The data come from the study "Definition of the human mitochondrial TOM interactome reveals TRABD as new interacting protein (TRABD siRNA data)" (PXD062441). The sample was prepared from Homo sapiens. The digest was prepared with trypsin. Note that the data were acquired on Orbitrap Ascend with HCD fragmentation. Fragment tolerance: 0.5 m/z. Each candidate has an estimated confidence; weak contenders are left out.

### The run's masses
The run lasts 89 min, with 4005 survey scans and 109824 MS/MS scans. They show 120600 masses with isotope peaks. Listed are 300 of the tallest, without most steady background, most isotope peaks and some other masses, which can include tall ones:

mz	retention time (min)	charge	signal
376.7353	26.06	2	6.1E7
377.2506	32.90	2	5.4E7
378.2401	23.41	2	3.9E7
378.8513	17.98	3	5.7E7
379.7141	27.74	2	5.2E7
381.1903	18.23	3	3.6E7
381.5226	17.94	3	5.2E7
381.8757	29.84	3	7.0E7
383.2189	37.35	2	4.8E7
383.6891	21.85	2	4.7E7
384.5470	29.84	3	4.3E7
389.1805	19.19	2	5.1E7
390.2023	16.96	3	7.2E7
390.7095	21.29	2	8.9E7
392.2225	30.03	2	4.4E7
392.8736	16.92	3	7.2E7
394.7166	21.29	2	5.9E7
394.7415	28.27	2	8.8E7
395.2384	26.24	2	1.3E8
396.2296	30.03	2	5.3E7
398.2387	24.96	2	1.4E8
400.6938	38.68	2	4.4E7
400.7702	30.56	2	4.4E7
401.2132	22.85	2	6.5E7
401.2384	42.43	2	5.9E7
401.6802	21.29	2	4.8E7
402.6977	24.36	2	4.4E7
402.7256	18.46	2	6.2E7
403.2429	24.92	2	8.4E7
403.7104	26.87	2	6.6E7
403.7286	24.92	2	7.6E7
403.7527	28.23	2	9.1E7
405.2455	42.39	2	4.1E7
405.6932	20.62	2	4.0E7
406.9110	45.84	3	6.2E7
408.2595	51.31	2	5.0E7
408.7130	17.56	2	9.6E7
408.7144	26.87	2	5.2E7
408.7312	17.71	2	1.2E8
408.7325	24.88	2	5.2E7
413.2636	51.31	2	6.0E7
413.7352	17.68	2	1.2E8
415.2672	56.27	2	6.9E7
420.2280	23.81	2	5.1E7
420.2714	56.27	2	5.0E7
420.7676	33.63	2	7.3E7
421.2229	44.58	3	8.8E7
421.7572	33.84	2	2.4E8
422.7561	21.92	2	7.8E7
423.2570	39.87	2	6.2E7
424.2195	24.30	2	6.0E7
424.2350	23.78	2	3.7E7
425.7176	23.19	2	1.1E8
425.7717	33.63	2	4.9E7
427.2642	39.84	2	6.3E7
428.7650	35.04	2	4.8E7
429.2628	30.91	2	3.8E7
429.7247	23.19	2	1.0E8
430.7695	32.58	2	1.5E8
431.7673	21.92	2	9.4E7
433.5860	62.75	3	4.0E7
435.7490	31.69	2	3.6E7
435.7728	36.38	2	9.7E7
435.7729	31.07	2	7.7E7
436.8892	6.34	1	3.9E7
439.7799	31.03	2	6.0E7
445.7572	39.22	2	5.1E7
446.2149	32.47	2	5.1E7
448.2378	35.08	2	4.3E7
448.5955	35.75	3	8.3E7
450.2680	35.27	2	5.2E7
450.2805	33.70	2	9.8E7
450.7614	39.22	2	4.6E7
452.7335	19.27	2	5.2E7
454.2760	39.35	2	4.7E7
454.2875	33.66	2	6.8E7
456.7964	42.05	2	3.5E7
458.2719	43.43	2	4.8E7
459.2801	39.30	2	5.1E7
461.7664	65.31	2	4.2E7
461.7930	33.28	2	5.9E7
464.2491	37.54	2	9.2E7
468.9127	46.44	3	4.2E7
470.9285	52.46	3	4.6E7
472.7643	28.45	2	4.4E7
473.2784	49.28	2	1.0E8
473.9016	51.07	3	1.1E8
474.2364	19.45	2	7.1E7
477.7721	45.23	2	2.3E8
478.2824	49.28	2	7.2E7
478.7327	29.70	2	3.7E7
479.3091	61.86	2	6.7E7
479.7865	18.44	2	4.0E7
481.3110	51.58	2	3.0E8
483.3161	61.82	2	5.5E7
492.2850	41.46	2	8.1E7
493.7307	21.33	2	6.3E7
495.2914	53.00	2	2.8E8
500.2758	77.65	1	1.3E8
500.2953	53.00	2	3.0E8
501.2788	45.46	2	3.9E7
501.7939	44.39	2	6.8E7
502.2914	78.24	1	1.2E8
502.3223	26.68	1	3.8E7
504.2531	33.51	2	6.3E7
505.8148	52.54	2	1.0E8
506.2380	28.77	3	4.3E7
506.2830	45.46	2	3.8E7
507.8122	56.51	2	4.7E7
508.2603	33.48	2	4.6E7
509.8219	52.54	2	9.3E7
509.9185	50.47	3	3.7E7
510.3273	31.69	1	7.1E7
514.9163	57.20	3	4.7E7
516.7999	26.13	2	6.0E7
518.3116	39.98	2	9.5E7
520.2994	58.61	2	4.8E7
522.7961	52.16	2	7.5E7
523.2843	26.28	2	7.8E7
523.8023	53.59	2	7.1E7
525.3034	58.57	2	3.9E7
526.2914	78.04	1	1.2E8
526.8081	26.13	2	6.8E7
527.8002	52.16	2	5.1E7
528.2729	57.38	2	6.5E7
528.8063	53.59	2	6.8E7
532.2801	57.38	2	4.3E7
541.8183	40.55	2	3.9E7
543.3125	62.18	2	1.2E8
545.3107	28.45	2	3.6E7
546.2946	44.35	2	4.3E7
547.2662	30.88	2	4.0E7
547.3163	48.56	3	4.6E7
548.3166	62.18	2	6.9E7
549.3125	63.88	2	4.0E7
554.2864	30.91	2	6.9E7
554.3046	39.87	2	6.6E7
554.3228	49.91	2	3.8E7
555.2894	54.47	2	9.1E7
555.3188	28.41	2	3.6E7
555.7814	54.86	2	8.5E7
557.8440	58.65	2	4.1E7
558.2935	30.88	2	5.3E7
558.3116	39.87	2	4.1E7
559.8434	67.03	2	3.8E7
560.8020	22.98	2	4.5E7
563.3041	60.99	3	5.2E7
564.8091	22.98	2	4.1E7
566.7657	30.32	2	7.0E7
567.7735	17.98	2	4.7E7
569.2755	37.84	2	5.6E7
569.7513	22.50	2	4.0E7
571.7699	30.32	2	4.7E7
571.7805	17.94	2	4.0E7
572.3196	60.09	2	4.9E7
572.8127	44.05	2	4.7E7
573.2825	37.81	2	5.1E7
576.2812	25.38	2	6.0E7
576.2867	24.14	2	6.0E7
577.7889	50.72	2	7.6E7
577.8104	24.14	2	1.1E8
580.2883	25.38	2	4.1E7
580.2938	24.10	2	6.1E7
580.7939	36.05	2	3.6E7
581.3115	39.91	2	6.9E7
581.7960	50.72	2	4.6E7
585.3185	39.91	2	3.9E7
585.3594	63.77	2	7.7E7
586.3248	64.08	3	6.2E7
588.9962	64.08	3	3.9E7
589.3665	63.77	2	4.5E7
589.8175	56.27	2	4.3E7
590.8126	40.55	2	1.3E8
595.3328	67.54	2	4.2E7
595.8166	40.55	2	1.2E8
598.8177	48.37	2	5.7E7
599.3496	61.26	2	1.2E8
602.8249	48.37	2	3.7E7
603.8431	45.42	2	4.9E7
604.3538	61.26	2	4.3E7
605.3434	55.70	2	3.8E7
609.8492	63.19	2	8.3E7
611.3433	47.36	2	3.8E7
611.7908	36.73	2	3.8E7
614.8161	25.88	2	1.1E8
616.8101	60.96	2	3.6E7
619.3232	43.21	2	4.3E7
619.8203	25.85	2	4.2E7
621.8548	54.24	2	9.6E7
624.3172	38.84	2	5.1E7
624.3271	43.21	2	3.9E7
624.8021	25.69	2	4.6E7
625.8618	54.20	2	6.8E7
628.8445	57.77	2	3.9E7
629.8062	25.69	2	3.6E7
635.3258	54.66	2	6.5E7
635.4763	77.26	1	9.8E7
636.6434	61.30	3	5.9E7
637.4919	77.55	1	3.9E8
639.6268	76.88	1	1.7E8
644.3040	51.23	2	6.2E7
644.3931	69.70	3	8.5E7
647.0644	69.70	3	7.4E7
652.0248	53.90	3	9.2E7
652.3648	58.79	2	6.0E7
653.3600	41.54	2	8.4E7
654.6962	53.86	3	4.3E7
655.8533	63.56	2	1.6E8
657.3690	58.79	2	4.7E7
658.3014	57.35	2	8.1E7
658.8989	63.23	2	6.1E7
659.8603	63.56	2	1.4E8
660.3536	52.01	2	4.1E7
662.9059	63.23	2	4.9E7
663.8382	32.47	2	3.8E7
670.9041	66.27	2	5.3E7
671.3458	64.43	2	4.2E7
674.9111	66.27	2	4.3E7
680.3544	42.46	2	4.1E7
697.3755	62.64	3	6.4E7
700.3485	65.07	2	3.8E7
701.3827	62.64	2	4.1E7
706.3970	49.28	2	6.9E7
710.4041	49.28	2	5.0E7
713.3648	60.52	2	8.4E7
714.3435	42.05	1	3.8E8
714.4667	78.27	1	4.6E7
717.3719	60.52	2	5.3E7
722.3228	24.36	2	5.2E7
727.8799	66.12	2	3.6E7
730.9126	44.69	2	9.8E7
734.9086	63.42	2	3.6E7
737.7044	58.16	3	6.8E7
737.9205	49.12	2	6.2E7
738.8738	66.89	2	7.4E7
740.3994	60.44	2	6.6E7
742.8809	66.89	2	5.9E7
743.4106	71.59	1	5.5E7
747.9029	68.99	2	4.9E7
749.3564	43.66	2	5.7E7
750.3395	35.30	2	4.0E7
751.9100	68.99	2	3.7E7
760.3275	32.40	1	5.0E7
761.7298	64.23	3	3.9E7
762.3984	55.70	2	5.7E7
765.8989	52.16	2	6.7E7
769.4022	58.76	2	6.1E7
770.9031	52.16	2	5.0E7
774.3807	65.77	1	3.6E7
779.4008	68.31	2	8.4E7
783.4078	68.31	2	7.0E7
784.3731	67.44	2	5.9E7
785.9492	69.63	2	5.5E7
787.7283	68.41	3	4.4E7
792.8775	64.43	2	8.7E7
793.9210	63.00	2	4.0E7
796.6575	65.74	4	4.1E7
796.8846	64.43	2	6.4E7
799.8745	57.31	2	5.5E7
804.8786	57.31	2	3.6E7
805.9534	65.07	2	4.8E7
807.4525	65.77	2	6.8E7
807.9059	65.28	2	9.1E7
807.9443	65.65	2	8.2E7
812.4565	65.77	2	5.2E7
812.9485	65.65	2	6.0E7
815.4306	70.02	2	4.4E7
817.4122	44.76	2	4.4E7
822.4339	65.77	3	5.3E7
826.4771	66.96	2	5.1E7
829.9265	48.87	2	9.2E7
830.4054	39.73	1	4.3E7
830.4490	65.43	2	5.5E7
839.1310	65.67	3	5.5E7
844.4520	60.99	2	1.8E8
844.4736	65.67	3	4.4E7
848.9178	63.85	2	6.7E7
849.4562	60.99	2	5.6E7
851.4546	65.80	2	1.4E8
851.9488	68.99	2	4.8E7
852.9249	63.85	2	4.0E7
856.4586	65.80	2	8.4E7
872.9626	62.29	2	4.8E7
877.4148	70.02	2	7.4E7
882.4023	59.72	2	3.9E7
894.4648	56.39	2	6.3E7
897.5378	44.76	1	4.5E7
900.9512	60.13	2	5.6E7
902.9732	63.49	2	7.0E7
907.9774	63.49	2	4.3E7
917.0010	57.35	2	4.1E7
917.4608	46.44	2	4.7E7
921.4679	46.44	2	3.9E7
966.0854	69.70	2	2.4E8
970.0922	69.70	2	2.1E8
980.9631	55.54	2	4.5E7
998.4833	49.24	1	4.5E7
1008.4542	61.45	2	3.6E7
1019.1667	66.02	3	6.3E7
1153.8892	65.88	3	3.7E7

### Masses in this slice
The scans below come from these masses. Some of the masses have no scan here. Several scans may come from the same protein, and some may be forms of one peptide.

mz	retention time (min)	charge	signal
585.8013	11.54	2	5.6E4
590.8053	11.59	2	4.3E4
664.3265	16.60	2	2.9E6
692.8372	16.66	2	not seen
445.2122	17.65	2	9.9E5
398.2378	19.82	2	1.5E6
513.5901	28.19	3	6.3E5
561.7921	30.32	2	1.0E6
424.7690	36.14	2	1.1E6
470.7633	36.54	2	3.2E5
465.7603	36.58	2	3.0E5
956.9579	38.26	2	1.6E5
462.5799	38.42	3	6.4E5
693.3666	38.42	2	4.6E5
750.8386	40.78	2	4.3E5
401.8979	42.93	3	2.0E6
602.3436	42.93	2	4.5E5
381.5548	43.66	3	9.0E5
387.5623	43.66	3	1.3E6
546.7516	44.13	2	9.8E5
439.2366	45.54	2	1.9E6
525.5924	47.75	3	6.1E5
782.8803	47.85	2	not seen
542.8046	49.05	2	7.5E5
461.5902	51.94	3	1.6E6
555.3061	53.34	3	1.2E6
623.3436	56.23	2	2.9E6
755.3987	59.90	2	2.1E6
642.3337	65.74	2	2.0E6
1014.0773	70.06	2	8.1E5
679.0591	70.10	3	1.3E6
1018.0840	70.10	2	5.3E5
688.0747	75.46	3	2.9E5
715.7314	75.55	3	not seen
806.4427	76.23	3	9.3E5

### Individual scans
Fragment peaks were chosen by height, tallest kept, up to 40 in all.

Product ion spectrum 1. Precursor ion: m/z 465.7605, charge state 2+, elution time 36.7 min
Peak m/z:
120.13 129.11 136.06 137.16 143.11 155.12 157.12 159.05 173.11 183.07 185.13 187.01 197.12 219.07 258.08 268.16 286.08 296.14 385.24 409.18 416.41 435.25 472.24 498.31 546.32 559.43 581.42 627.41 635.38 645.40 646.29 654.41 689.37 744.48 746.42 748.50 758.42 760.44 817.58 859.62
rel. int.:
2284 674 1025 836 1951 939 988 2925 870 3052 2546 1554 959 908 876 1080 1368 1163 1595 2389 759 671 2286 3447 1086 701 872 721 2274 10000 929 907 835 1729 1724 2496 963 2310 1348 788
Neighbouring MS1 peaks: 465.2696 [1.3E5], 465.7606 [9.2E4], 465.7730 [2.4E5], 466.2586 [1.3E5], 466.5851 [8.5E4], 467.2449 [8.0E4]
Fragment ions:
| m/z | ion |
|---|---|
| 546.32 | y4 |
| 645.40 | y5 +V |
| 746.42 | y6 +T |
| 817.58 | y7 +A |
| 409.18 | y7^2 |
| 185.13 | b2 +LA |
| 286.08 | b3 +T |
| 385.24 | b4 +V |
| 627.41 | y5-H2O |
| 268.16 | b3-H2O |
| 157.12 | a2 or y1-H2O |
| 159.05 | imm W |
| 646.29 | y5 13C |
Proposed peptide: LATVNWAR
Confidence: 95%

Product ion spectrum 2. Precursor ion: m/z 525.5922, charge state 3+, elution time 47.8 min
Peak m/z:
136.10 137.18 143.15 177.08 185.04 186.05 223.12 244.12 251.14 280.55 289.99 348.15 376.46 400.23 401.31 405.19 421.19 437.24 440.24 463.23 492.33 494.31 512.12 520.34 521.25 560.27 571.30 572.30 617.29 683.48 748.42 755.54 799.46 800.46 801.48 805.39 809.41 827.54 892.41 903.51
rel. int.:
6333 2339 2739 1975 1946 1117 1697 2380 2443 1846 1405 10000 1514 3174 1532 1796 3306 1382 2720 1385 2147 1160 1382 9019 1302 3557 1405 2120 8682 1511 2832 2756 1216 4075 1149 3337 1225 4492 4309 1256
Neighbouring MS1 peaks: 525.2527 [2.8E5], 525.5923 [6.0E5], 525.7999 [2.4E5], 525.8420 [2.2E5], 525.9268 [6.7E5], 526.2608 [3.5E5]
Fragment ions:
| m/z | ion |
|---|---|
| 185.04 | y1 +R(+10.01) |
| 348.15 | y2 +Y |
| 463.23 | y3 +D |
| 560.27 | y4 +P |
| 617.29 | y5 +G |
| 748.42 | y6 +M |
| 805.39 | y7 +G |
| 892.41 | y8 +S |
| 251.14 | b2 +HI |
| 421.19 | b4 +GL |
| 520.34 | b5 +V |
| 683.48 | b6 +Y |
| 827.54 | b8 +SG |
| 809.41 | b8-H2O |
| 405.19 | b8-H2O^2 |
| 223.12 | a2 |
| 492.33 | a5 |
| 136.10 | imm Y |
| 521.25 | b5 13C |
Proposed peptide: HIGLVYSGMGPDYR(+10.01)
Confidence: 99%

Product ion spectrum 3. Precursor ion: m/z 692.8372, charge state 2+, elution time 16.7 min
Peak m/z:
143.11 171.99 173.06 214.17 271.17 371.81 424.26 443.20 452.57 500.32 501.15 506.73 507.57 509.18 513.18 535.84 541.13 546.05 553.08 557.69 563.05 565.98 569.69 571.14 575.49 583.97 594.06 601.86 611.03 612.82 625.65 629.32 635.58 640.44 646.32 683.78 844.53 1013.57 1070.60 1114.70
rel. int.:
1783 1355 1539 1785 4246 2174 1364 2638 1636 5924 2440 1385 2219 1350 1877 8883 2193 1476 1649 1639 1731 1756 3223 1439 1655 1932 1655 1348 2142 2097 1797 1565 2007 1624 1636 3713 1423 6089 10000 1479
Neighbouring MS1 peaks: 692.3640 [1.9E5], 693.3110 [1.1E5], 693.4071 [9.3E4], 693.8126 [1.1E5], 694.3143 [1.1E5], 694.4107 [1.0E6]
Fragment ions:
| m/z | ion |
|---|---|
| 443.20 | y4 |
| 629.32 | y5 +E(+57.02) |
| 844.53 | y7 +SQ |
| 1070.60 | y9 +PE |
| 535.84 | y9^2 |
| 143.11 | b2 +AA |
| 214.17 | b3 +A |
| 541.13 | b6 +TPE |
| 683.78 | precursor-H2O^2 |
Proposed peptide: AAATPESQE(+57.02)PQAK
Confidence: 30%
Alternatives: AAATPESQEPQAK(+57.02), probability 20%

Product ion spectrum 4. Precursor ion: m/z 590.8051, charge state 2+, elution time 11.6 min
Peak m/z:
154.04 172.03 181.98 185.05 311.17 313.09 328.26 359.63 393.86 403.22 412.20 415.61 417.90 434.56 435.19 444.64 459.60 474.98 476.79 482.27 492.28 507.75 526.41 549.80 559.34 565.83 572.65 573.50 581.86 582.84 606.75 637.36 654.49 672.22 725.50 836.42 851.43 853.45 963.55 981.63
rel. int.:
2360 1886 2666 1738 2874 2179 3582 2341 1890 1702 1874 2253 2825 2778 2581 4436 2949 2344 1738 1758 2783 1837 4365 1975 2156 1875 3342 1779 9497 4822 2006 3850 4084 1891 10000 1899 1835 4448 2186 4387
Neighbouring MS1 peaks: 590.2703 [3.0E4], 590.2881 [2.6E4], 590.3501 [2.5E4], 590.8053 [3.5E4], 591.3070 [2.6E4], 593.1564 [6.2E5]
Fragment ions:
| m/z | ion |
|---|---|
| 412.20 | y3 +VQR(+10.01) |
| 526.41 | y4 +N |
| 654.49 | y5 +Q |
| 725.50 | y6 +A |
| 853.45 | y7 +Q |
| 981.63 | y8 +Q |
| 328.26 | b3 +QAQ |
| 963.55 | y8-H2O |
| 311.17 | b3-NH3 |
| 637.36 | b6-H2O |
| 851.43 | b8-NH3 |
| 581.86 | precursor-H2O^2 |
Proposed peptide: QAQQAQNVQR(+10.01)
Confidence: 99%

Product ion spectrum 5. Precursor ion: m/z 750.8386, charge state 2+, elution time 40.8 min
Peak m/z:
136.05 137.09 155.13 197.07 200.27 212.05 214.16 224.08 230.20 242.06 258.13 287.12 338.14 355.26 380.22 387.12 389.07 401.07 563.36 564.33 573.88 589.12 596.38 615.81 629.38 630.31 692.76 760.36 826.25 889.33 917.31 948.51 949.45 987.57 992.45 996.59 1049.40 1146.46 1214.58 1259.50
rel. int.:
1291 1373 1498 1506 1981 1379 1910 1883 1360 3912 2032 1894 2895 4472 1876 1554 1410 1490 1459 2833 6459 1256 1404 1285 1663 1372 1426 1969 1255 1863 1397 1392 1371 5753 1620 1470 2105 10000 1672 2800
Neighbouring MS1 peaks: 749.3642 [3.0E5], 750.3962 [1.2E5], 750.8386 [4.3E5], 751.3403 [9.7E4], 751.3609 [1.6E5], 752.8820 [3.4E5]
Fragment ions:
| m/z | ion |
|---|---|
| 155.13 | y1 +K(+8.01) |
| 629.38 | y5 |
| 760.36 | y6 +M |
| 889.33 | y7 +E |
| 1049.40 | y8 +C(+57.02) |
| 1146.46 | y9 +P |
| 573.88 | y9^2 |
| 1259.50 | y10 +L |
| 242.06 | b2 +QL |
| 355.26 | b3 +L |
| 137.09 | y1-H2O |
| 380.22 | y3-H2O |
| 224.08 | b2-H2O |
| 338.14 | b3-NH3 |
| 214.16 | a2 |
Proposed peptide: QLLPC(+57.02)EMAC(+57.02)NEK(+8.01)
Confidence: 99%

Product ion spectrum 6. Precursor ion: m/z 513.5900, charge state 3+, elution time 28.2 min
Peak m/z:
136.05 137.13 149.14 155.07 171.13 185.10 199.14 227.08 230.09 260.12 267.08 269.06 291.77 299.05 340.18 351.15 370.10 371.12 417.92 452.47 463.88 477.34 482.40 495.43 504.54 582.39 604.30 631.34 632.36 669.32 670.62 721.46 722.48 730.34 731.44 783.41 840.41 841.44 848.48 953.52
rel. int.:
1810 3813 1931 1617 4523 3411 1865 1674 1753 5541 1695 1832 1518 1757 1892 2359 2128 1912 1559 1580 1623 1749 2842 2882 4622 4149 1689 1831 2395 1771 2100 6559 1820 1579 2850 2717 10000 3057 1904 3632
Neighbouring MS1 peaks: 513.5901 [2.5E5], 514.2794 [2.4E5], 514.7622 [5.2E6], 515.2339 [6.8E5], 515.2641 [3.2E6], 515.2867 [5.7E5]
Fragment ions:
| m/z | ion |
|---|---|
| 185.10 | y1 +R(+10.01) |
| 582.39 | y4 +PYH |
| 291.77 | y4^2 |
| 669.32 | y5 +S |
| 783.41 | y6 +N |
| 840.41 | y7 +G |
| 953.52 | y8 +L |
| 477.34 | y8^2 |
| 199.14 | b2 +VV |
| 604.30 | y11-H2O^2 |
| 171.13 | a2 |
| 136.05 | imm Y |
| 841.44 | y7 13C |
Proposed peptide: VVDNSALGNSPYHR(+10.01)
Confidence: 99%

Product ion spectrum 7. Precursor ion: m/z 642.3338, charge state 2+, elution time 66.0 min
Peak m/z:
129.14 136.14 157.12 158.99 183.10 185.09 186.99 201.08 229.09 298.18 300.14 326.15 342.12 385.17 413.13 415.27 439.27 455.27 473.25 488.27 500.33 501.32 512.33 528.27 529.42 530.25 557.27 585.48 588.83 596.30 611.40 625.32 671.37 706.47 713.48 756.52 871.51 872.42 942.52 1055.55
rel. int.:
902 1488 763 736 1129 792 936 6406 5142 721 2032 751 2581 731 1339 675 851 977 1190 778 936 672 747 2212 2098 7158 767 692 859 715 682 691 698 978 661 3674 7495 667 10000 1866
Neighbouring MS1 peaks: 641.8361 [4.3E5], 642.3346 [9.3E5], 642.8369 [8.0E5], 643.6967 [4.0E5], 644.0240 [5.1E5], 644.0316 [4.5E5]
Fragment ions:
| m/z | ion |
|---|---|
| 185.09 | y1 +R(+10.01) |
| 473.25 | y3 +C(+57.02)Q |
| 530.25 | y4 +G |
| 756.52 | y6 +LI |
| 871.51 | y7 +D |
| 942.52 | y8 +A |
| 1055.55 | y9 +L |
| 229.09 | b2 +DL |
| 342.12 | b3 +L |
| 413.13 | b4 +A |
| 528.27 | b5 +D |
| 455.27 | y3-H2O |
| 512.33 | y4-H2O |
| 625.32 | y5-H2O |
| 201.08 | a2 |
| 385.17 | a4 |
| 500.33 | a5 |
| 872.42 | y7 13C |
Proposed peptide: DLLADLIGC(+57.02)QR(+10.01)
Confidence: 99%

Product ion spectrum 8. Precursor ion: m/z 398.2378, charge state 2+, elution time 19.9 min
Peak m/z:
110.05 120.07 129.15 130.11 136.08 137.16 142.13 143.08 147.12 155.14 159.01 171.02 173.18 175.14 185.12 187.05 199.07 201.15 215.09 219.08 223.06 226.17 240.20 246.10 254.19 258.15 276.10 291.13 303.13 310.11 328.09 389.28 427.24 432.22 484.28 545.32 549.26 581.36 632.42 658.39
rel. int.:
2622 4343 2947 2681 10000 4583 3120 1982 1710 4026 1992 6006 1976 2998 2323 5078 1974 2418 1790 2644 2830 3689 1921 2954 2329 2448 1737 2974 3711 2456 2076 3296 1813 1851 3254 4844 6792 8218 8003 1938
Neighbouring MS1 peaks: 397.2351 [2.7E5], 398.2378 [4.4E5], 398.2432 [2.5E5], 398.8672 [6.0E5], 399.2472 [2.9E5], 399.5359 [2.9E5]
Fragment ions:
| m/z | ion |
|---|---|
| 155.14 | y1 +K(+8.01) |
| 254.19 | y2 +V |
| 484.28 | y4 +TE |
| 581.36 | y5 +P |
| 291.13 | y5^2 |
| 215.09 | b2 +LT |
| 187.05 | a2 |
| 389.28 | precursor-H2O^2 |
Proposed peptide: LTPTEVK(+8.01)
Confidence: 95%

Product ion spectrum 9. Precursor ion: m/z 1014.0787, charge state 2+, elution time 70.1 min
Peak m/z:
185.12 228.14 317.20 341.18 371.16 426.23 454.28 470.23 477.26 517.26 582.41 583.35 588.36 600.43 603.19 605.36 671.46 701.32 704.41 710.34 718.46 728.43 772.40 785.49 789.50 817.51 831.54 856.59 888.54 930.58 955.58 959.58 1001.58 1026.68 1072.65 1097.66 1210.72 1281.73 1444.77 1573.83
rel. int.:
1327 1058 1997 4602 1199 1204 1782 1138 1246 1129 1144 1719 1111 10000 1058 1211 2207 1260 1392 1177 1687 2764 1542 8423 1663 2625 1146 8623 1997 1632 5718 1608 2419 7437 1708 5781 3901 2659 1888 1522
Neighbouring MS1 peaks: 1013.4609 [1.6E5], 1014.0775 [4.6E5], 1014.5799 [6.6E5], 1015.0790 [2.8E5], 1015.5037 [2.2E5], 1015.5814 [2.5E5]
Fragment ions:
| m/z | ion |
|---|---|
| 317.20 | y3 +GIK |
| 600.43 | y6 +PSV |
| 671.46 | y7 +A |
| 785.49 | y9 +GG |
| 856.59 | y10 +A |
| 955.58 | y11 +V |
| 1026.68 | y12 +A |
| 1097.66 | y13 +A |
| 1210.72 | y14 +L |
| 1281.73 | y15 +A |
| 1444.77 | y16 +Y |
| 1573.83 | y17 +E |
| 341.18 | b3 +LVQ |
| 454.28 | b4 +I |
| 583.35 | b5 +E |
| 817.51 | b7 +YA |
| 930.58 | b8 +L |
| 1001.58 | b9 +A |
| 1072.65 | b10 +A |
| 582.41 | y6-H2O |
| 710.34 | y8-H2O |
| 185.12 | a2 |
| 718.46 | a6 |
| 789.50 | a7 |
| 728.43 | y8 or b6-H2O |
Proposed peptide: LVQIEYALAAVAGGAPSVGIK
Confidence: 99%

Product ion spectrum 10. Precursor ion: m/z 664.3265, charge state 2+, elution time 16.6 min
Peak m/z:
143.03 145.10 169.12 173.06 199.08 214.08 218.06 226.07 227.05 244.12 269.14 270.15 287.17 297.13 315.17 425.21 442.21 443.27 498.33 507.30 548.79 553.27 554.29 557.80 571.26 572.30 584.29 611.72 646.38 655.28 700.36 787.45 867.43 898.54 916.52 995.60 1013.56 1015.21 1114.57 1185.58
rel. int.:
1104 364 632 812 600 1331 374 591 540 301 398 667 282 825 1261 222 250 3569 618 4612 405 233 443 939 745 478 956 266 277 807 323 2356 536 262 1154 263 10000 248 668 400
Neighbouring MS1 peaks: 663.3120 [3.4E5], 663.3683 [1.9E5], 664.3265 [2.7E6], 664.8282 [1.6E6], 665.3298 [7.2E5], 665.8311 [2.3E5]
Fragment ions:
| m/z | ion |
|---|---|
| 218.06 | y2 +AK |
| 443.27 | y4 +PQ |
| 572.30 | y5 +E |
| 700.36 | y6 +Q |
| 787.45 | y7 +S |
| 916.52 | y8 +E |
| 1013.56 | y9 +P |
| 507.30 | y9^2 |
| 1114.57 | y10 +T |
| 557.80 | y10^2 |
| 1185.58 | y11 +A |
| 143.03 | b2 +AA |
| 214.08 | b3 +A |
| 315.17 | b4 +T |
| 425.21 | y4-H2O |
| 554.29 | y5-H2O |
| 898.54 | y8-H2O |
| 995.60 | y9-H2O |
| 498.33 | y9-H2O^2 |
| 548.79 | y10-H2O^2 |
| 584.29 | y11-H2O^2 |
| 297.13 | b4-H2O |
| 867.43 | b9-H2O |
| 287.17 | a4 |
| 655.28 | precursor-H2O^2 |
Proposed peptide: AAATPESQEPQAK
Confidence: 99%

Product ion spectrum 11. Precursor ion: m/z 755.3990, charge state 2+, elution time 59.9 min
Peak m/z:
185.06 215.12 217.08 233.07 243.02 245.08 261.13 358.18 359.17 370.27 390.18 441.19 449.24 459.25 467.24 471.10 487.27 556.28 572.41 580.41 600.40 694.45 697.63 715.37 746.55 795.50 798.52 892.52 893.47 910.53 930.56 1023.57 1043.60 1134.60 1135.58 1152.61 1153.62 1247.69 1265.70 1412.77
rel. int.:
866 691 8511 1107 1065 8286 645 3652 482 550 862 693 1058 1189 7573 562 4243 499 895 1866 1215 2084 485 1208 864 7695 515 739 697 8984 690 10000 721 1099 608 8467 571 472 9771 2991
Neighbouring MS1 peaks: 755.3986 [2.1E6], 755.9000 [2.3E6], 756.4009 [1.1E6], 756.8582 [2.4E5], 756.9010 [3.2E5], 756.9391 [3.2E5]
Fragment ions:
| m/z | ion |
|---|---|
| 185.06 | y1 +R(+10.01) |
| 370.27 | y3 +AN |
| 467.24 | y4 +P |
| 580.41 | y5 +L |
| 694.45 | y6 +N |
| 795.50 | y7 +T |
| 910.53 | y8 +D |
| 1023.57 | y9 +L |
| 1152.61 | y10 +E |
| 1265.70 | y11 +L |
| 1412.77 | y12 +F |
| 245.08 | b2 +PF |
| 358.18 | b3 +L |
| 487.27 | b4 +E |
| 600.40 | b5 +L |
| 715.37 | b6 +D |
| 930.56 | b8 +TN |
| 1043.60 | b9 +L |
| 449.24 | y4-H2O |
| 892.52 | y8-H2O |
| 1134.60 | y10-H2O |
| 1247.69 | y11-H2O |
| 798.52 | b7-H2O |
| 217.08 | a2 |
| 459.25 | a4 |
| 572.41 | a5 |
| 746.55 | precursor-H2O^2 |
| 359.17 | b3 13C |
| 1153.62 | y10 13C |
Proposed peptide: PFLELDTNLPANR(+10.01)
Confidence: 99%

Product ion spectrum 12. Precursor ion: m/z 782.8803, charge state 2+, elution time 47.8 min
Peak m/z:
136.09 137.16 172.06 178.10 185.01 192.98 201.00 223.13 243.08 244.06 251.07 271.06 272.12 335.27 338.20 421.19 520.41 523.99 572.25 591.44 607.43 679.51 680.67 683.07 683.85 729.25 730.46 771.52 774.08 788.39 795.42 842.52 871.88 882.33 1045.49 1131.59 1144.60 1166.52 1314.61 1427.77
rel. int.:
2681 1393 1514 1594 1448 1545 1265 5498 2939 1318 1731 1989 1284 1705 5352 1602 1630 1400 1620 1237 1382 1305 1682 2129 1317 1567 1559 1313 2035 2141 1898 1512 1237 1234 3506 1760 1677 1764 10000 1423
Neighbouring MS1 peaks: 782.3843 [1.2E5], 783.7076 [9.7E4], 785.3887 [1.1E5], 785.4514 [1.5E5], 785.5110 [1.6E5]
Compared with scan 2, the neutral mass is about 10.01 Da lighter. Recurring here: that scan's b2, b4 and b5. Moved by the same mass: scan 2's y2 to 338.20, y5 to 607.43, y7 to 795.42, y8 to 882.33.
Fragment ions:
| m/z | ion |
|---|---|
| 338.20 | y2 +YR |
| 607.43 | y5 +GPD |
| 795.42 | y7 +GM |
| 882.33 | y8 +S |
| 1045.49 | y9 +Y |
| 1144.60 | y10 +V |
| 1314.61 | y12 +GL |
| 1427.77 | y13 +I |
| 251.07 | b2 +HI |
| 421.19 | b4 +GL |
| 520.41 | b5 +V |
| 223.13 | a2 |
| 774.08 | precursor-H2O^2 |
| 136.09 | imm Y |
Proposed peptide: HIGLVYSGMGPDYR
Confidence: 99%

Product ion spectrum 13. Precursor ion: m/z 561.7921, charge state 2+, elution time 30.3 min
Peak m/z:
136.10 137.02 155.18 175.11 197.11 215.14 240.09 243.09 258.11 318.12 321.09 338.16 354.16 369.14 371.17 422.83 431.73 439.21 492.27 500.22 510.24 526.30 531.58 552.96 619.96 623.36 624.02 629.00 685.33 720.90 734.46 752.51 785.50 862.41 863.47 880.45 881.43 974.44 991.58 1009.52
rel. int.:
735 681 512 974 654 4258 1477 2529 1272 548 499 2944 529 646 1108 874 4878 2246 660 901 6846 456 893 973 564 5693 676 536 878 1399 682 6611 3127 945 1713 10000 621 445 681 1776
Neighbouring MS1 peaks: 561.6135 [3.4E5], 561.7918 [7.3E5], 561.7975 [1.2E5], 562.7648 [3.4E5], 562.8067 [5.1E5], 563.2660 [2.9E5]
Fragment ions:
| m/z | ion |
|---|---|
| 175.11 | y1 +R |
| 338.16 | y2 +Y |
| 439.21 | y3 +T |
| 510.24 | y4 +A |
| 623.36 | y5 +I |
| 752.51 | y6 +E |
| 880.45 | y7 +Q |
| 1009.52 | y8 +E |
| 243.09 | b2 +LE |
| 371.17 | b3 +Q |
| 500.22 | b4 +E |
| 785.50 | b7 +IAT |
| 321.09 | y2-NH3 |
| 492.27 | y4-H2O |
| 734.46 | y6-H2O |
| 862.41 | y7-H2O |
| 863.47 | y7-NH3 |
| 431.73 | y7-H2O^2 |
| 991.58 | y8-H2O |
| 354.16 | b3-NH3 |
| 215.14 | a2 |
| 552.96 | precursor-H2O^2 |
| 136.10 | imm Y |
| 881.43 | y7 13C |
Proposed peptide: LEQEIATYR
Confidence: 99%

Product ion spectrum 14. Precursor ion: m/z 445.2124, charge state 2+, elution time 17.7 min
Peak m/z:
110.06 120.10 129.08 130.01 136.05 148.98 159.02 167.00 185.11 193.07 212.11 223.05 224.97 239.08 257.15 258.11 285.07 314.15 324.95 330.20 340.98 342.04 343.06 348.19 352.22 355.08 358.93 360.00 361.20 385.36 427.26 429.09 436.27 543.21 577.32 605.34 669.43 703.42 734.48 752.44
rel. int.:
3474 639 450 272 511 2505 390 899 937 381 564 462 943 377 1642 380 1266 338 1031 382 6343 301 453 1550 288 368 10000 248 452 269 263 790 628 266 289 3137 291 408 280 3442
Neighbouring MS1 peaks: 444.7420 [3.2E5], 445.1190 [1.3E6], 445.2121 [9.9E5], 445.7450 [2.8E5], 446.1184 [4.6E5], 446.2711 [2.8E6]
Fragment ions:
| m/z | ion |
|---|---|
| 185.11 | y1 +R(+10.01) |
| 348.19 | y2 +Y |
| 605.34 | y5 +GAE |
| 752.44 | y6 +F |
| 285.07 | b2 +HF |
| 167.00 | y1-H2O |
| 330.20 | y2-H2O |
| 257.15 | a2 |
| 314.15 | a3 |
| 436.27 | precursor-H2O^2 |
| 120.10 | imm F |
| 136.05 | imm Y |
Proposed peptide: HFGAEYR(+10.01)
Confidence: 99%

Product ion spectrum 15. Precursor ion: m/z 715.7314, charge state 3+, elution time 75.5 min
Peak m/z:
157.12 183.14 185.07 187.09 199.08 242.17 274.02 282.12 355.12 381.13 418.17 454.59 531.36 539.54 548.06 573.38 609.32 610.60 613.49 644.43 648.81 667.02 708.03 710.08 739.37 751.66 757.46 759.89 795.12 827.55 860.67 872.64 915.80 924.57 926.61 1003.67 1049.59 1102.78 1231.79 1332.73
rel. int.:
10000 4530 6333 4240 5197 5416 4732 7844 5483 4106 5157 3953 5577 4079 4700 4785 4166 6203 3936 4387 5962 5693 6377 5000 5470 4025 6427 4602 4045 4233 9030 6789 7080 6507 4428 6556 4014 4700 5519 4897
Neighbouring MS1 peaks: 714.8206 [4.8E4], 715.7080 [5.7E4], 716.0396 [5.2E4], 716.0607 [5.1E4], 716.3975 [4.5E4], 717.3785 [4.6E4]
Fragment ions:
| m/z | ion |
|---|---|
| 282.12 | y2 +PR(+10.01) |
| 418.17 | y3 +K(+8.01) |
| 531.36 | y4 +L |
| 644.43 | y5 +I |
| 757.46 | y6 +L |
| 872.64 | y7 +D |
| 1003.67 | y8 +M |
| 1102.78 | y9 +V |
| 1231.79 | y10 +E |
| 1332.73 | y11 +T |
| 667.02 | y11^2 |
| 759.89 | y12^2 +W |
| 860.67 | y14^2 +NS |
| 924.57 | y15^2 +Q |
| 751.66 | b13^2 |
| 609.32 | b6-H2O |
| 157.12 | a2 |
| 185.07 | y1 or b2 |
| 710.08 | precursor-H2O^3 |
Proposed peptide: AILQNSWTEVMDLILK(+8.01)PR(+10.01)
Confidence: 99%

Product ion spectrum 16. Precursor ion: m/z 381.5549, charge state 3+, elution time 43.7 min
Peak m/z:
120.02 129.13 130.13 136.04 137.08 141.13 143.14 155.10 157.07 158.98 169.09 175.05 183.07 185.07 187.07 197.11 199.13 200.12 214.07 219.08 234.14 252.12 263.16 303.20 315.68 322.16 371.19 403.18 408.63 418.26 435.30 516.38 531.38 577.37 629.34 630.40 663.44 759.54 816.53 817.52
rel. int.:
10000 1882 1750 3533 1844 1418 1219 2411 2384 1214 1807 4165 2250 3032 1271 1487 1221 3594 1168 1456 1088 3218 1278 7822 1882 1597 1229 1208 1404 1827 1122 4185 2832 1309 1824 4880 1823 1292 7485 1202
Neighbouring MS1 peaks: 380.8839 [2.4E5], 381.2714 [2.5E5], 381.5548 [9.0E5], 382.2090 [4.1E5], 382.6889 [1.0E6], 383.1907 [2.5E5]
Fragment ions:
| m/z | ion |
|---|---|
| 175.05 | y1 +R |
| 303.20 | y2 +K |
| 418.26 | y3 +D |
| 531.38 | y4 +L |
| 630.40 | y5 +V |
| 315.68 | y5^2 |
| 759.54 | y6 +E |
| 816.53 | y7 +G |
| 408.63 | y7^2 |
| 214.07 | b2 +VN |
| 157.07 | y1-H2O |
| 371.19 | y6-H2O^2 |
| 197.11 | b2-NH3 |
| 817.52 | y7 13C |
Proposed peptide: VNIGEVLDKR
Confidence: 99%

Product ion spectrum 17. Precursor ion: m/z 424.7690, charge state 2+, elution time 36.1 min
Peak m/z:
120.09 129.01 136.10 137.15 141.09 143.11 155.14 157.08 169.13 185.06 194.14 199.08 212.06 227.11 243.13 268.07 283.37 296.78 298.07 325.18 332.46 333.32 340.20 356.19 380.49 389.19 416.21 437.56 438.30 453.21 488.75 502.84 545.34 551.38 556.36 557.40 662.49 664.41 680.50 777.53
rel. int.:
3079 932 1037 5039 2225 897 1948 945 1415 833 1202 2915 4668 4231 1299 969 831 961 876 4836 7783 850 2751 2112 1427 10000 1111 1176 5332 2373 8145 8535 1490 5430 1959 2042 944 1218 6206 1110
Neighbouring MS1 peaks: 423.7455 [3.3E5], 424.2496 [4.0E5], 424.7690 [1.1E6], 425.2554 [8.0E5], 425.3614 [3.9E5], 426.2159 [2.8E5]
Fragment ions:
| m/z | ion |
|---|---|
| 155.14 | y1 +K(+8.01) |
| 212.06 | y2 +G |
| 325.18 | y3 +I |
| 438.30 | y4 +I |
| 551.38 | y5 +I |
| 680.50 | y6 +E |
| 777.53 | y7 +P |
| 389.19 | y7^2 |
| 169.13 | b2 +AP |
| 298.07 | b3 +E |
| 137.15 | y1-H2O |
| 194.14 | y2-H2O |
| 141.09 | a2 |
Proposed peptide: APEIIIGK(+8.01)
Confidence: 99%

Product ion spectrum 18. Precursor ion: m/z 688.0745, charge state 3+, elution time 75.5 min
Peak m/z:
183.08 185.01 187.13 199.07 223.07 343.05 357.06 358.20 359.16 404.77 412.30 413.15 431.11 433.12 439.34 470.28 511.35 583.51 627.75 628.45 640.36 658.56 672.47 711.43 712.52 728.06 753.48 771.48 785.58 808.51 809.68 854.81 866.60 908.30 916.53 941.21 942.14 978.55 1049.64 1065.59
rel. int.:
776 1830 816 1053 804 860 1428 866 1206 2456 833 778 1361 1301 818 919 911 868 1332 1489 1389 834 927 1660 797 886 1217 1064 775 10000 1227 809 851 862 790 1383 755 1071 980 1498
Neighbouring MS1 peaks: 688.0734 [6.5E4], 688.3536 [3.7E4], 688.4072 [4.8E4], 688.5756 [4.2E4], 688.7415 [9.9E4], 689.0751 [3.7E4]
Fragment ions:
| m/z | ion |
|---|---|
| 412.30 | y3 +INR(+10.01) |
| 511.35 | y4 +V |
| 640.36 | y5 +E |
| 711.43 | y6 +A |
| 808.51 | y7 +P |
| 404.77 | y7^2 |
| 978.55 | y9 +GI |
| 1065.59 | y10 +S |
| 771.48 | b8 |
| 627.75 | b13^2 |
| 753.48 | b8-H2O |
| 866.60 | b9-H2O |
| 185.01 | y1 or b2-H2O |
| 712.52 | y6 13C |
| 809.68 | y7 13C |
Proposed peptide: TTVLTAALLLSGIPAEVINR(+10.01)
Confidence: 99%

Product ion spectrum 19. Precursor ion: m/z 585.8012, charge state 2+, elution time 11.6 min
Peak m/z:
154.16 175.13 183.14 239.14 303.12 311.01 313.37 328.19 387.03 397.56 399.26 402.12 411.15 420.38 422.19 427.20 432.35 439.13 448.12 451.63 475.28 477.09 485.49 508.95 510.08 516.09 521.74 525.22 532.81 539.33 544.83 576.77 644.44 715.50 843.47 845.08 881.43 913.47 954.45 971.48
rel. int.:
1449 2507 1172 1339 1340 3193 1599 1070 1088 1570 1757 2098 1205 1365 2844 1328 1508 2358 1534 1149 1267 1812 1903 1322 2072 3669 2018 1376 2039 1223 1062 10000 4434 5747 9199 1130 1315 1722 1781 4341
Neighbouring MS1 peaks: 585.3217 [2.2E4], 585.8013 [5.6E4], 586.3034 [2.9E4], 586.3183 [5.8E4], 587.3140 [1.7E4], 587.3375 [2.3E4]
Compared with scan 4, the neutral mass is about 10.01 Da lighter. The peaks in common include scan 4's b3. Shifted by that mass: that scan's y3 to 402.12, y4 to 516.09, y5 to 644.44, y6 to 715.50, y7 to 843.47.
Fragment ions:
| m/z | ion |
|---|---|
| 175.13 | y1 +R |
| 303.12 | y2 +Q |
| 402.12 | y3 +V |
| 516.09 | y4 +N |
| 644.44 | y5 +Q |
| 715.50 | y6 +A |
| 843.47 | y7 +Q |
| 422.19 | y7^2 |
| 971.48 | y8 +Q |
| 521.74 | y9^2 +A |
| 328.19 | b3 +QAQ |
| 954.45 | y8-NH3 |
| 183.14 | b2-NH3 |
| 311.01 | b3-NH3 |
| 439.13 | b4-NH3 |
| 576.77 | precursor-H2O^2 |
Proposed peptide: QAQQAQNVQR
Confidence: 99%

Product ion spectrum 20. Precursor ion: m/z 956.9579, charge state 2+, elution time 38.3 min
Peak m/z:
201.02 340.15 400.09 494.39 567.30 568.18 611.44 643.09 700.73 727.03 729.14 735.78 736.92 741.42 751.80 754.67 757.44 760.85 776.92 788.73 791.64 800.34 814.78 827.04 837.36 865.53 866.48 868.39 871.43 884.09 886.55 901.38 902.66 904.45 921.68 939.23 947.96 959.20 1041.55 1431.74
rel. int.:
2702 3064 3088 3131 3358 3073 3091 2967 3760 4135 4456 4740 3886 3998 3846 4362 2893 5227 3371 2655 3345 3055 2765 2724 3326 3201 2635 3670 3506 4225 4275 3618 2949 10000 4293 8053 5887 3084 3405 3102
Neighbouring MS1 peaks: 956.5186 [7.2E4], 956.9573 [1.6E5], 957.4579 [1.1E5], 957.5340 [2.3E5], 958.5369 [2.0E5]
Fragment ions:
| m/z | ion |
|---|---|
| 400.09 | y4 |
| 741.42 | y7 +NNL |
| 904.45 | y8 +Y |
| 1041.55 | y9 +H |
| 643.09 | y11^2 +ED |
| 735.78 | y13^2 +GQ |
| 800.34 | y14^2 +E |
| 201.02 | b2 +SL |
| 757.44 | b7 |
| 947.96 | precursor-H2O^2 |
Proposed peptide: SLLEGQEDHYNNLSASK(+8.01)
Confidence: 99%

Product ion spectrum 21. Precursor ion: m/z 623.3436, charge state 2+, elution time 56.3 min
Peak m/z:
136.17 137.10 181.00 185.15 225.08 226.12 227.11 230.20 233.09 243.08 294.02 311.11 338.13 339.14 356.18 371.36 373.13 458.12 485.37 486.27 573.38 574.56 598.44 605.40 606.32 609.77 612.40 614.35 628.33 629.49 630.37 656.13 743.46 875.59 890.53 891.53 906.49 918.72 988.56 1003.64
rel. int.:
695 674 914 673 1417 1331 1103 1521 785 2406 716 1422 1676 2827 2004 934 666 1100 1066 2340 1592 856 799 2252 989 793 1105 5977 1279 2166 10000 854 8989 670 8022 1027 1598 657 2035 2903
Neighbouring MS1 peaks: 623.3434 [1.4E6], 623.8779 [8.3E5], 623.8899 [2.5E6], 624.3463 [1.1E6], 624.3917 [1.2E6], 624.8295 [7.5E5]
Fragment ions:
| m/z | ion |
|---|---|
| 185.15 | y1 +R(+10.01) |
| 373.13 | y3 +TS |
| 573.38 | y5 +SL |
| 630.37 | y6 +G |
| 743.46 | y7 +L |
| 890.53 | y8 +F |
| 1003.64 | y9 +L |
| 243.08 | b2 +QN |
| 356.18 | b3 +L |
| 612.40 | y6-H2O |
| 225.08 | b2-H2O |
| 338.13 | b3-H2O |
| 339.14 | b3-NH3 |
| 485.37 | b4-H2O |
| 598.44 | b5-H2O |
| 486.27 | y4 or b4-NH3 |
| 614.35 | precursor-H2O^2 |
| 891.53 | y8 13C |
Proposed peptide: QNLFLGSLTSR(+10.01)
Confidence: 99%

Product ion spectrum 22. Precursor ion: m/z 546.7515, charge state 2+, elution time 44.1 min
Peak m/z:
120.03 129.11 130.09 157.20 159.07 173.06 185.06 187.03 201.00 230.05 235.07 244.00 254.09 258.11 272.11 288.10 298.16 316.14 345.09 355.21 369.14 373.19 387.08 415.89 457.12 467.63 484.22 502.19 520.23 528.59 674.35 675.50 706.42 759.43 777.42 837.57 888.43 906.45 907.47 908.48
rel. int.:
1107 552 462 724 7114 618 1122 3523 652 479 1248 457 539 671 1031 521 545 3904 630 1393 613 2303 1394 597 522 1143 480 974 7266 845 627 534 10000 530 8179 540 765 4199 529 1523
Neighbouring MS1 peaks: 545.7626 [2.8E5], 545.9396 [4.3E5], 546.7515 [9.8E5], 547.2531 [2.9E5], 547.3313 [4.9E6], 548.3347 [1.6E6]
Fragment ions:
| m/z | ion |
|---|---|
| 185.06 | y1 +R(+10.01) |
| 272.11 | y2 +S |
| 373.19 | y3 +T |
| 520.23 | y4 +F |
| 706.42 | y5 +W |
| 777.42 | y6 +A |
| 906.45 | y7 +E |
| 187.03 | b2 +DA |
| 316.14 | b3 +E |
| 387.08 | b4 +A |
| 908.48 | b8 |
| 254.09 | y2-H2O |
| 355.21 | y3-H2O |
| 502.19 | y4-H2O |
| 759.43 | y6-H2O |
| 888.43 | y7-H2O |
| 298.16 | b3-H2O |
| 369.14 | b4-H2O |
| 288.10 | a3 |
| 120.03 | imm F |
| 907.47 | y7 13C |
Proposed peptide: DAEAWFTSR(+10.01)
Confidence: 99%

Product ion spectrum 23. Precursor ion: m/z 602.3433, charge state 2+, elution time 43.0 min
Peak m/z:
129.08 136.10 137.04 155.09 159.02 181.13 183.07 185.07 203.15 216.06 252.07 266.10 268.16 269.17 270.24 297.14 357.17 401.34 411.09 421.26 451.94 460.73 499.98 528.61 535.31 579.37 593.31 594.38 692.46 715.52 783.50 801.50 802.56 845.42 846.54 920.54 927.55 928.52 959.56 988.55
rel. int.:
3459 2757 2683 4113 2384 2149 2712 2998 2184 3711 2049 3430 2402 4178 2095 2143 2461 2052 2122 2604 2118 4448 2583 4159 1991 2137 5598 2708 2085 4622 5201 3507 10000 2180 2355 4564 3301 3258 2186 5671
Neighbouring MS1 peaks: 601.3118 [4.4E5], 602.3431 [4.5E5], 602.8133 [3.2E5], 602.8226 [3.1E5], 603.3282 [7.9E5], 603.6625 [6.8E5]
Fragment ions:
| m/z | ion |
|---|---|
| 155.09 | y1 +K(+8.01) |
| 783.50 | y7 |
| 920.54 | y8 +H |
| 421.26 | b4 |
| 579.37 | b6 +SA |
| 692.46 | b7 +L |
| 451.94 | y8-H2O^2 or b9-H2O^2 |
| 460.73 | y8^2 or b9^2 |
| 593.31 | precursor-H2O^2 |
Proposed peptide: LGIHSALLDEK(+8.01)
Confidence: 99%

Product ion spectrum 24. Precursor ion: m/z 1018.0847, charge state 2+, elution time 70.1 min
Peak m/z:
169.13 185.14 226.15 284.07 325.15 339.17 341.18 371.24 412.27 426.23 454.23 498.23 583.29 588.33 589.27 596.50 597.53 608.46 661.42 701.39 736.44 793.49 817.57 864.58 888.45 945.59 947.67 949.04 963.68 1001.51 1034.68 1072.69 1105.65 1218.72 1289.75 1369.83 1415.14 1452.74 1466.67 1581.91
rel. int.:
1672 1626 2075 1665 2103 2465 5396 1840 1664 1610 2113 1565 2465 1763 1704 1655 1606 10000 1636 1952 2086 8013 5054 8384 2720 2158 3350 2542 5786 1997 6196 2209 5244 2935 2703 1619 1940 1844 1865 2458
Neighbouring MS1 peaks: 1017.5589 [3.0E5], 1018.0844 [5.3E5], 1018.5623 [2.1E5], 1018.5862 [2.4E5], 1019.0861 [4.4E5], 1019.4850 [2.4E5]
Compared with scan 9, the neutral mass is about 8.01 Da heavier. Recurring here: scan 9's b3, b4, b5, b7, b9 and b10. Moved by the same mass: that scan's y3 to 325.15, y6 to 608.46, y9 to 793.49, y10 to 864.58, y11 to 963.68.
Fragment ions:
| m/z | ion |
|---|---|
| 325.15 | y3 +GIK(+8.01) |
| 608.46 | y6 +PSV |
| 736.44 | y8 +GA |
| 793.49 | y9 +G |
| 864.58 | y10 +A |
| 963.68 | y11 +V |
| 1034.68 | y12 +A |
| 1105.65 | y13 +A |
| 1218.72 | y14 +L |
| 1289.75 | y15 +A |
| 1452.74 | y16 +Y |
| 1581.91 | y17 +E |
| 341.18 | b3 +LVQ |
| 454.23 | b4 +I |
| 583.29 | b5 +E |
| 817.57 | b7 +YA |
| 1001.51 | b9 +LA |
| 1072.69 | b10 +A |
| 661.42 | y7-H2O |
| 945.59 | y11-H2O |
| 185.14 | a2 |
| 426.23 | a4 |
Proposed peptide: LVQIEYALAAVAGGAPSVGIK(+8.01)
Confidence: 99%

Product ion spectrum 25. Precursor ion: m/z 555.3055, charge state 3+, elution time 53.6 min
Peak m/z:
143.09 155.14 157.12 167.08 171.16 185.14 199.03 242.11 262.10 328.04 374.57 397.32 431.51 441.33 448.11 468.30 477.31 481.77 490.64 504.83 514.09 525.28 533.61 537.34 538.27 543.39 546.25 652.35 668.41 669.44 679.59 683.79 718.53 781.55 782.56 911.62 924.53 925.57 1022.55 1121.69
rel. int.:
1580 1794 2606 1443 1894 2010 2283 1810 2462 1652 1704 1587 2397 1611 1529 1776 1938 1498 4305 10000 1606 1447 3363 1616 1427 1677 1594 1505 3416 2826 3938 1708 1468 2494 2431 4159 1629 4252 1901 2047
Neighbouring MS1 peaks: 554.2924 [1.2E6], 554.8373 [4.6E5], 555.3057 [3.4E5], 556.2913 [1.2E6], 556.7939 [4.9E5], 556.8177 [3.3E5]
Fragment ions:
| m/z | ion |
|---|---|
| 155.14 | y1 +K(+8.01) |
| 1022.55 | y8 |
| 1121.69 | y9 +V |
| 683.79 | y11^2 +MI |
| 171.16 | b2 +LG |
| 543.39 | b5 +QMI |
| 143.09 | a2 |
| 525.28 | b5-H2O or b9^2 |
Proposed peptide: LGQMIVDYENPLK(+8.01)K(+8.01)
Confidence: 30%

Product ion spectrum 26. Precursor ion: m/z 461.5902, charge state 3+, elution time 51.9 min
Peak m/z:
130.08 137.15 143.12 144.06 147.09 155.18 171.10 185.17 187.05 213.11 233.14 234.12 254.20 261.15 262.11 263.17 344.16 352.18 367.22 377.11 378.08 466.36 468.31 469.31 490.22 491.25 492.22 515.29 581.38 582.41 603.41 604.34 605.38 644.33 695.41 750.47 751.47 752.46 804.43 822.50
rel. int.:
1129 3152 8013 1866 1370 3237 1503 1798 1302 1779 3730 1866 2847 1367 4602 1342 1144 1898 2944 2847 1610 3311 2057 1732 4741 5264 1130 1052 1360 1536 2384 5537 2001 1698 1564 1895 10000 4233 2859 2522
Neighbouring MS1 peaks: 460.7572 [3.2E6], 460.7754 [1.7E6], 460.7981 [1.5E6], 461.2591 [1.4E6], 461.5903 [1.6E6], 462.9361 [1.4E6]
Fragment ions:
| m/z | ion |
|---|---|
| 155.18 | y1 +K(+8.01) |
| 254.20 | y2 +V |
| 367.22 | y3 +L |
| 466.36 | y4 +V |
| 352.18 | b3 +TLH |
| 515.29 | b4 +Y |
| 644.33 | b5 +E |
| 804.43 | b6 +C(+57.02) |
| 137.15 | y1-H2O |
| 187.05 | a2 |
Proposed peptide: TLHYEC(+57.02)IVLVK(+8.01)
Confidence: 99%

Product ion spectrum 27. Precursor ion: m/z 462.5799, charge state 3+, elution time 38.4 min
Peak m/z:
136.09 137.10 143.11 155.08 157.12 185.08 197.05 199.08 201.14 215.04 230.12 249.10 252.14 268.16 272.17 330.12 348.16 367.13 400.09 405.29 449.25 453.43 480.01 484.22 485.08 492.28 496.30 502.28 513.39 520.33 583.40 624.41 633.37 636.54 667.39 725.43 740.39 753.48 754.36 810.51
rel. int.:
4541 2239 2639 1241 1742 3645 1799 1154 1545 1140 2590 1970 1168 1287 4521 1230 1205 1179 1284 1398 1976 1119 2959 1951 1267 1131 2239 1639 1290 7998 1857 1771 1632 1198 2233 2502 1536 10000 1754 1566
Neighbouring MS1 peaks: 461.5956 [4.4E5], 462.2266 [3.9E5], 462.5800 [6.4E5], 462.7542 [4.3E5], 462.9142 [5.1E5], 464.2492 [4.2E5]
Fragment ions:
| m/z | ion |
|---|---|
| 185.08 | y1 +R(+10.01) |
| 348.16 | y2 +Y |
| 449.25 | y3 +T |
| 520.33 | y4 +A |
| 633.37 | y5 +I |
| 496.30 | b4 |
| 624.41 | b5 +Q |
| 753.48 | b6 +E |
| 502.28 | y4-H2O |
| 136.09 | imm Y |
| 754.36 | b6 13C |
Proposed peptide: SR(+10.01)LEQEIATYR(+10.01)
Confidence: 99%

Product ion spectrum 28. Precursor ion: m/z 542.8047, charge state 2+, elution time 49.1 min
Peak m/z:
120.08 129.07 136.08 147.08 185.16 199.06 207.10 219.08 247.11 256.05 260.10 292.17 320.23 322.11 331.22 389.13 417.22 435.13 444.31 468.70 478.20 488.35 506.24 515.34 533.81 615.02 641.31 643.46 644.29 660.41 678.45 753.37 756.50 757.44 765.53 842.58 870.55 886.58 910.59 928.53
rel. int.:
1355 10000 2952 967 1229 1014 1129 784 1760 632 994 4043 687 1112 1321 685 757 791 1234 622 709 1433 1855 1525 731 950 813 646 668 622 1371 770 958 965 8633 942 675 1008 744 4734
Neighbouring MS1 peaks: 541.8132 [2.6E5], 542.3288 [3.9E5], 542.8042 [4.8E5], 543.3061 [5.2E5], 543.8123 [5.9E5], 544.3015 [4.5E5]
Fragment ions:
| m/z | ion |
|---|---|
| 147.08 | y1 +K |
| 260.10 | y2 +L |
| 331.22 | y3 +A |
| 444.31 | y4 +L |
| 515.34 | y5 +A |
| 678.45 | y6 +Y |
| 765.53 | y7 +S |
| 928.53 | y8 +Y |
| 320.23 | b2 +(+57.02)-VY |
| 641.31 | b5 +SYA |
| 660.41 | y6-H2O |
| 389.13 | b3-H2O |
| 129.07 | a1 |
| 292.17 | a2 |
| 533.81 | precursor-H2O^2 |
| 136.08 | imm Y |
Proposed peptide: (+57.02)-VYSYALALK
Confidence: 85%

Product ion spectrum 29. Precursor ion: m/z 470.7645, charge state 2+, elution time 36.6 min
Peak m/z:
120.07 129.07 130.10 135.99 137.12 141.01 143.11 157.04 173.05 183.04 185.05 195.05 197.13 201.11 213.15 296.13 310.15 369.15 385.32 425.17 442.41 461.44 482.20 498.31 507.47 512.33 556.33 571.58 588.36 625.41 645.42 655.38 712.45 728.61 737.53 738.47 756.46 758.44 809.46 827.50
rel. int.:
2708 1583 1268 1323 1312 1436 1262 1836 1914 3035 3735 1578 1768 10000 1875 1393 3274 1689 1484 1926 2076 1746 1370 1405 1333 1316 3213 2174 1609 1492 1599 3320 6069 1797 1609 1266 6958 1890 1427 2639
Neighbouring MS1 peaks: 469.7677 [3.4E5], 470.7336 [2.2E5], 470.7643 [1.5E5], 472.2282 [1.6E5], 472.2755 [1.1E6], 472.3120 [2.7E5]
Relative to scan 1, this peptide measures about 10.01 Da heavier. Shared peaks include that scan's b4. Shifted by that mass: scan 1's y4 to 556.33, y5 to 655.38, y6 to 756.46, y7 to 827.50.
Fragment ions:
| m/z | ion |
|---|---|
| 442.41 | y3 +WAR(+10.01) |
| 556.33 | y4 +N |
| 655.38 | y5 +V |
| 756.46 | y6 +T |
| 827.50 | y7 +A |
| 385.32 | b4 |
| 809.46 | y7-H2O |
| 185.05 | y1 or b2 |
Proposed peptide: LATVNWAR(+10.01)
Confidence: 99%

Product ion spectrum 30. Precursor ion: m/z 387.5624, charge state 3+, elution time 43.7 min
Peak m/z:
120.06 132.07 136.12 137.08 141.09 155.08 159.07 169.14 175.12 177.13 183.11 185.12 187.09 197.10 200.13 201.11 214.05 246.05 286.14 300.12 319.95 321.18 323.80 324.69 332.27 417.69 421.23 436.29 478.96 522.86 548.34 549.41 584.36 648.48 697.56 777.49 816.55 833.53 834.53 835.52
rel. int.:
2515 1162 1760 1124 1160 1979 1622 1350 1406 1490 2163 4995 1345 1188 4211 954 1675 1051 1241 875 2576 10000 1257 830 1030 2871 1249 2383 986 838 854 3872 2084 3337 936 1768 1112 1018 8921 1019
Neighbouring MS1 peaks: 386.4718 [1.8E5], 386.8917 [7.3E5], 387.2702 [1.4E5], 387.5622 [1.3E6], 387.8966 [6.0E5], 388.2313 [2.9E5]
Against scan 16, this peptide measures about 18.02 Da heavier. The peaks in common include scan 16's b2. Moved by the same mass: that scan's y2 to 321.18, y3 to 436.29, y4 to 549.41, y5 to 648.48, y6 to 777.49.
Fragment ions:
| m/z | ion |
|---|---|
| 185.12 | y1 +R(+10.01) |
| 321.18 | y2 +K(+8.01) |
| 436.29 | y3 +D |
| 549.41 | y4 +L |
| 648.48 | y5 +V |
| 777.49 | y6 +E |
| 834.53 | y7 +G |
| 417.69 | y7^2 |
| 214.05 | b2 +VN |
| 197.10 | b2-NH3 |
| 835.52 | y7 13C |
Proposed peptide: VNIGEVLDK(+8.01)R(+10.01)
Confidence: 99%

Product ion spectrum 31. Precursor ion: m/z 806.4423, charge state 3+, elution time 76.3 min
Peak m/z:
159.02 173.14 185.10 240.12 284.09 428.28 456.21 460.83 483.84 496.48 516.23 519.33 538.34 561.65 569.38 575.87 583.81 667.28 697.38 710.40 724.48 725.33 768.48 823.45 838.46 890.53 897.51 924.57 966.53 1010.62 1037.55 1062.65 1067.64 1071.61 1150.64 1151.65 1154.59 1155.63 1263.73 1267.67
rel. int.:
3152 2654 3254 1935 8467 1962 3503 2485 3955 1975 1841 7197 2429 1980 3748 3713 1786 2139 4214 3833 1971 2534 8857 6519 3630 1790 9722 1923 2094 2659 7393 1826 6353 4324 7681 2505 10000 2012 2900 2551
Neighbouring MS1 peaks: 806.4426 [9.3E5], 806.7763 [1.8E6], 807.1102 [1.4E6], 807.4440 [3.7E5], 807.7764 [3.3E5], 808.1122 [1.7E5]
Fragment ions:
| m/z | ion |
|---|---|
| 185.10 | y1 +R(+10.01) |
| 284.09 | y2 +V |
| 456.21 | y4 +GD |
| 569.38 | y5 +L |
| 697.38 | y6 +Q |
| 768.48 | y7 +A |
| 897.51 | y8 +E |
| 1010.62 | y9 +I |
| 1154.59 | y11 +SG |
| 1267.67 | y12 +I |
| 1071.61 | y20^2 |
| 725.33 | b7 |
| 838.46 | b8 +I |
| 966.53 | b9 +Q |
| 483.84 | b9^2 |
| 1037.55 | b10 +A |
| 519.33 | b10^2 |
| 1150.64 | b11 +L |
| 575.87 | b11^2 |
| 1263.73 | b12 +I |
| 1062.65 | y20-H2O^2 |
| 667.28 | b13-H2O^2 or b13-NH3^2 |
| 1067.64 | y10 or b21^2 |
| 1151.65 | b11 13C |
| 1155.63 | y11 13C |
Proposed peptide: FGAQLAHIQALISGIEAQLGDVR(+10.01)
Confidence: 99%

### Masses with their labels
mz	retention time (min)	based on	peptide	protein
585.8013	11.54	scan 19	QAQQAQNVQR	PPAN
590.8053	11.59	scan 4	QAQQAQNVQR(+10.01)	PPAN
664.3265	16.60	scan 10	AAATPESQEPQAK	MARCKSL1
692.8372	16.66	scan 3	AAATPESQE(+57.02)PQAK (only a guess)	MARCKSL1, if the peptide is right
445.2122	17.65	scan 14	HFGAEYR(+10.01)	TYMS
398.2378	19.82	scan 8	LTPTEVK(+8.01)	PSMA2
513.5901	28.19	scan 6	VVDNSALGNSPYHR(+10.01)	MRPL14
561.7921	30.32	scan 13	LEQEIATYR	KRT19 (or a close relative)
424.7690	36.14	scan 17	APEIIIGK(+8.01)	PRP4K
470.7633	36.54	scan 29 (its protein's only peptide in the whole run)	LATVNWAR(+10.01)	ZFPL1 (rests on one peptide)
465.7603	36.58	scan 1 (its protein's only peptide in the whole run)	LATVNWAR	ZFPL1 (rests on one peptide)
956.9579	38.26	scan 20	SLLEGQEDHYNNLSASK(+8.01)	KRT19 (or a close relative)
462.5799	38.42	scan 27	SR(+10.01)LEQEIATYR(+10.01)	KRT19 (or a close relative)
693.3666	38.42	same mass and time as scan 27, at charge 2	SR(+10.01)LEQEIATYR(+10.01)	KRT19 (or a close relative)
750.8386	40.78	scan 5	QLLPC(+57.02)EMAC(+57.02)NEK(+8.01)	NANS
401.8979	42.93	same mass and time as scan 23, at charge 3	LGIHSALLDEK(+8.01)	GLRX5
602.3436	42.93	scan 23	LGIHSALLDEK(+8.01)	GLRX5
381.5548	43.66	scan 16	VNIGEVLDKR	PRP4K
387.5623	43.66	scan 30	VNIGEVLDK(+8.01)R(+10.01)	PRP4K
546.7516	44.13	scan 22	DAEAWFTSR(+10.01)	KRT19 (or a close relative)
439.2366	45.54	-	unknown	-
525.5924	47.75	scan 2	HIGLVYSGMGPDYR(+10.01)	PSMA2
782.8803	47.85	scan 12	HIGLVYSGMGPDYR	PSMA2
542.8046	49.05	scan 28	(+57.02)-VYSYALALK	NUDT5
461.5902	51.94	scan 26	TLHYEC(+57.02)IVLVK(+8.01)	NUDT5
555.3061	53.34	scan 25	LGQMIVDYENPLK(+8.01)K(+8.01) (only a guess)	NCKAP1, if the peptide is right
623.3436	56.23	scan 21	QNLFLGSLTSR(+10.01)	TIMM50
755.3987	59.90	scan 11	PFLELDTNLPANR(+10.01)	DDT (or a close relative)
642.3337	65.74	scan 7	DLLADLIGC(+57.02)QR(+10.01)	PRP4K
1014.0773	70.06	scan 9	LVQIEYALAAVAGGAPSVGIK	PSMA2
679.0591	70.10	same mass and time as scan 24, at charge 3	LVQIEYALAAVAGGAPSVGIK(+8.01)	PSMA2
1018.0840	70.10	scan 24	LVQIEYALAAVAGGAPSVGIK(+8.01)	PSMA2
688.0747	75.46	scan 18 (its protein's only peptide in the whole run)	TTVLTAALLLSGIPAEVINR(+10.01)	CAMLG (rests on one peptide)
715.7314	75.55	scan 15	AILQNSWTEVMDLILK(+8.01)PR(+10.01)	PUS7
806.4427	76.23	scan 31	FGAQLAHIQALISGIEAQLGDVR(+10.01)	KRT19 (or a close relative)

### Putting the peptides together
- Scans 2, 8, 9, 12 and 24: 3 peptides of Proteasome subunit alpha type-2 (PSMA2, P25787). These scans cover residues 19-39, 71-84 and 221-227 of its 234 residues.
- Scans 7, 16, 17 and 30: 3 peptides of Serine/threonine-protein kinase PRP4 homolog (PRP4K, Q13523). These scans cover residues 677-686, 857-864 and 954-964 of its 1007 residues.
- Scans 13, 20, 22, 27 and 31: 5 peptides of Keratin, type I cytoskeletal 19 (KRT19, P08727). These scans cover residues 266-274, 331-353 and 371-398 of its 400 residues. 1 of the peptides could also come from a close relative.
- Scans 26 and 28: 2 peptides of ADP-sugar pyrophosphatase (NUDT5, Q9UKK9). These scans cover residues 71-81 and 197-205 of its 219 residues.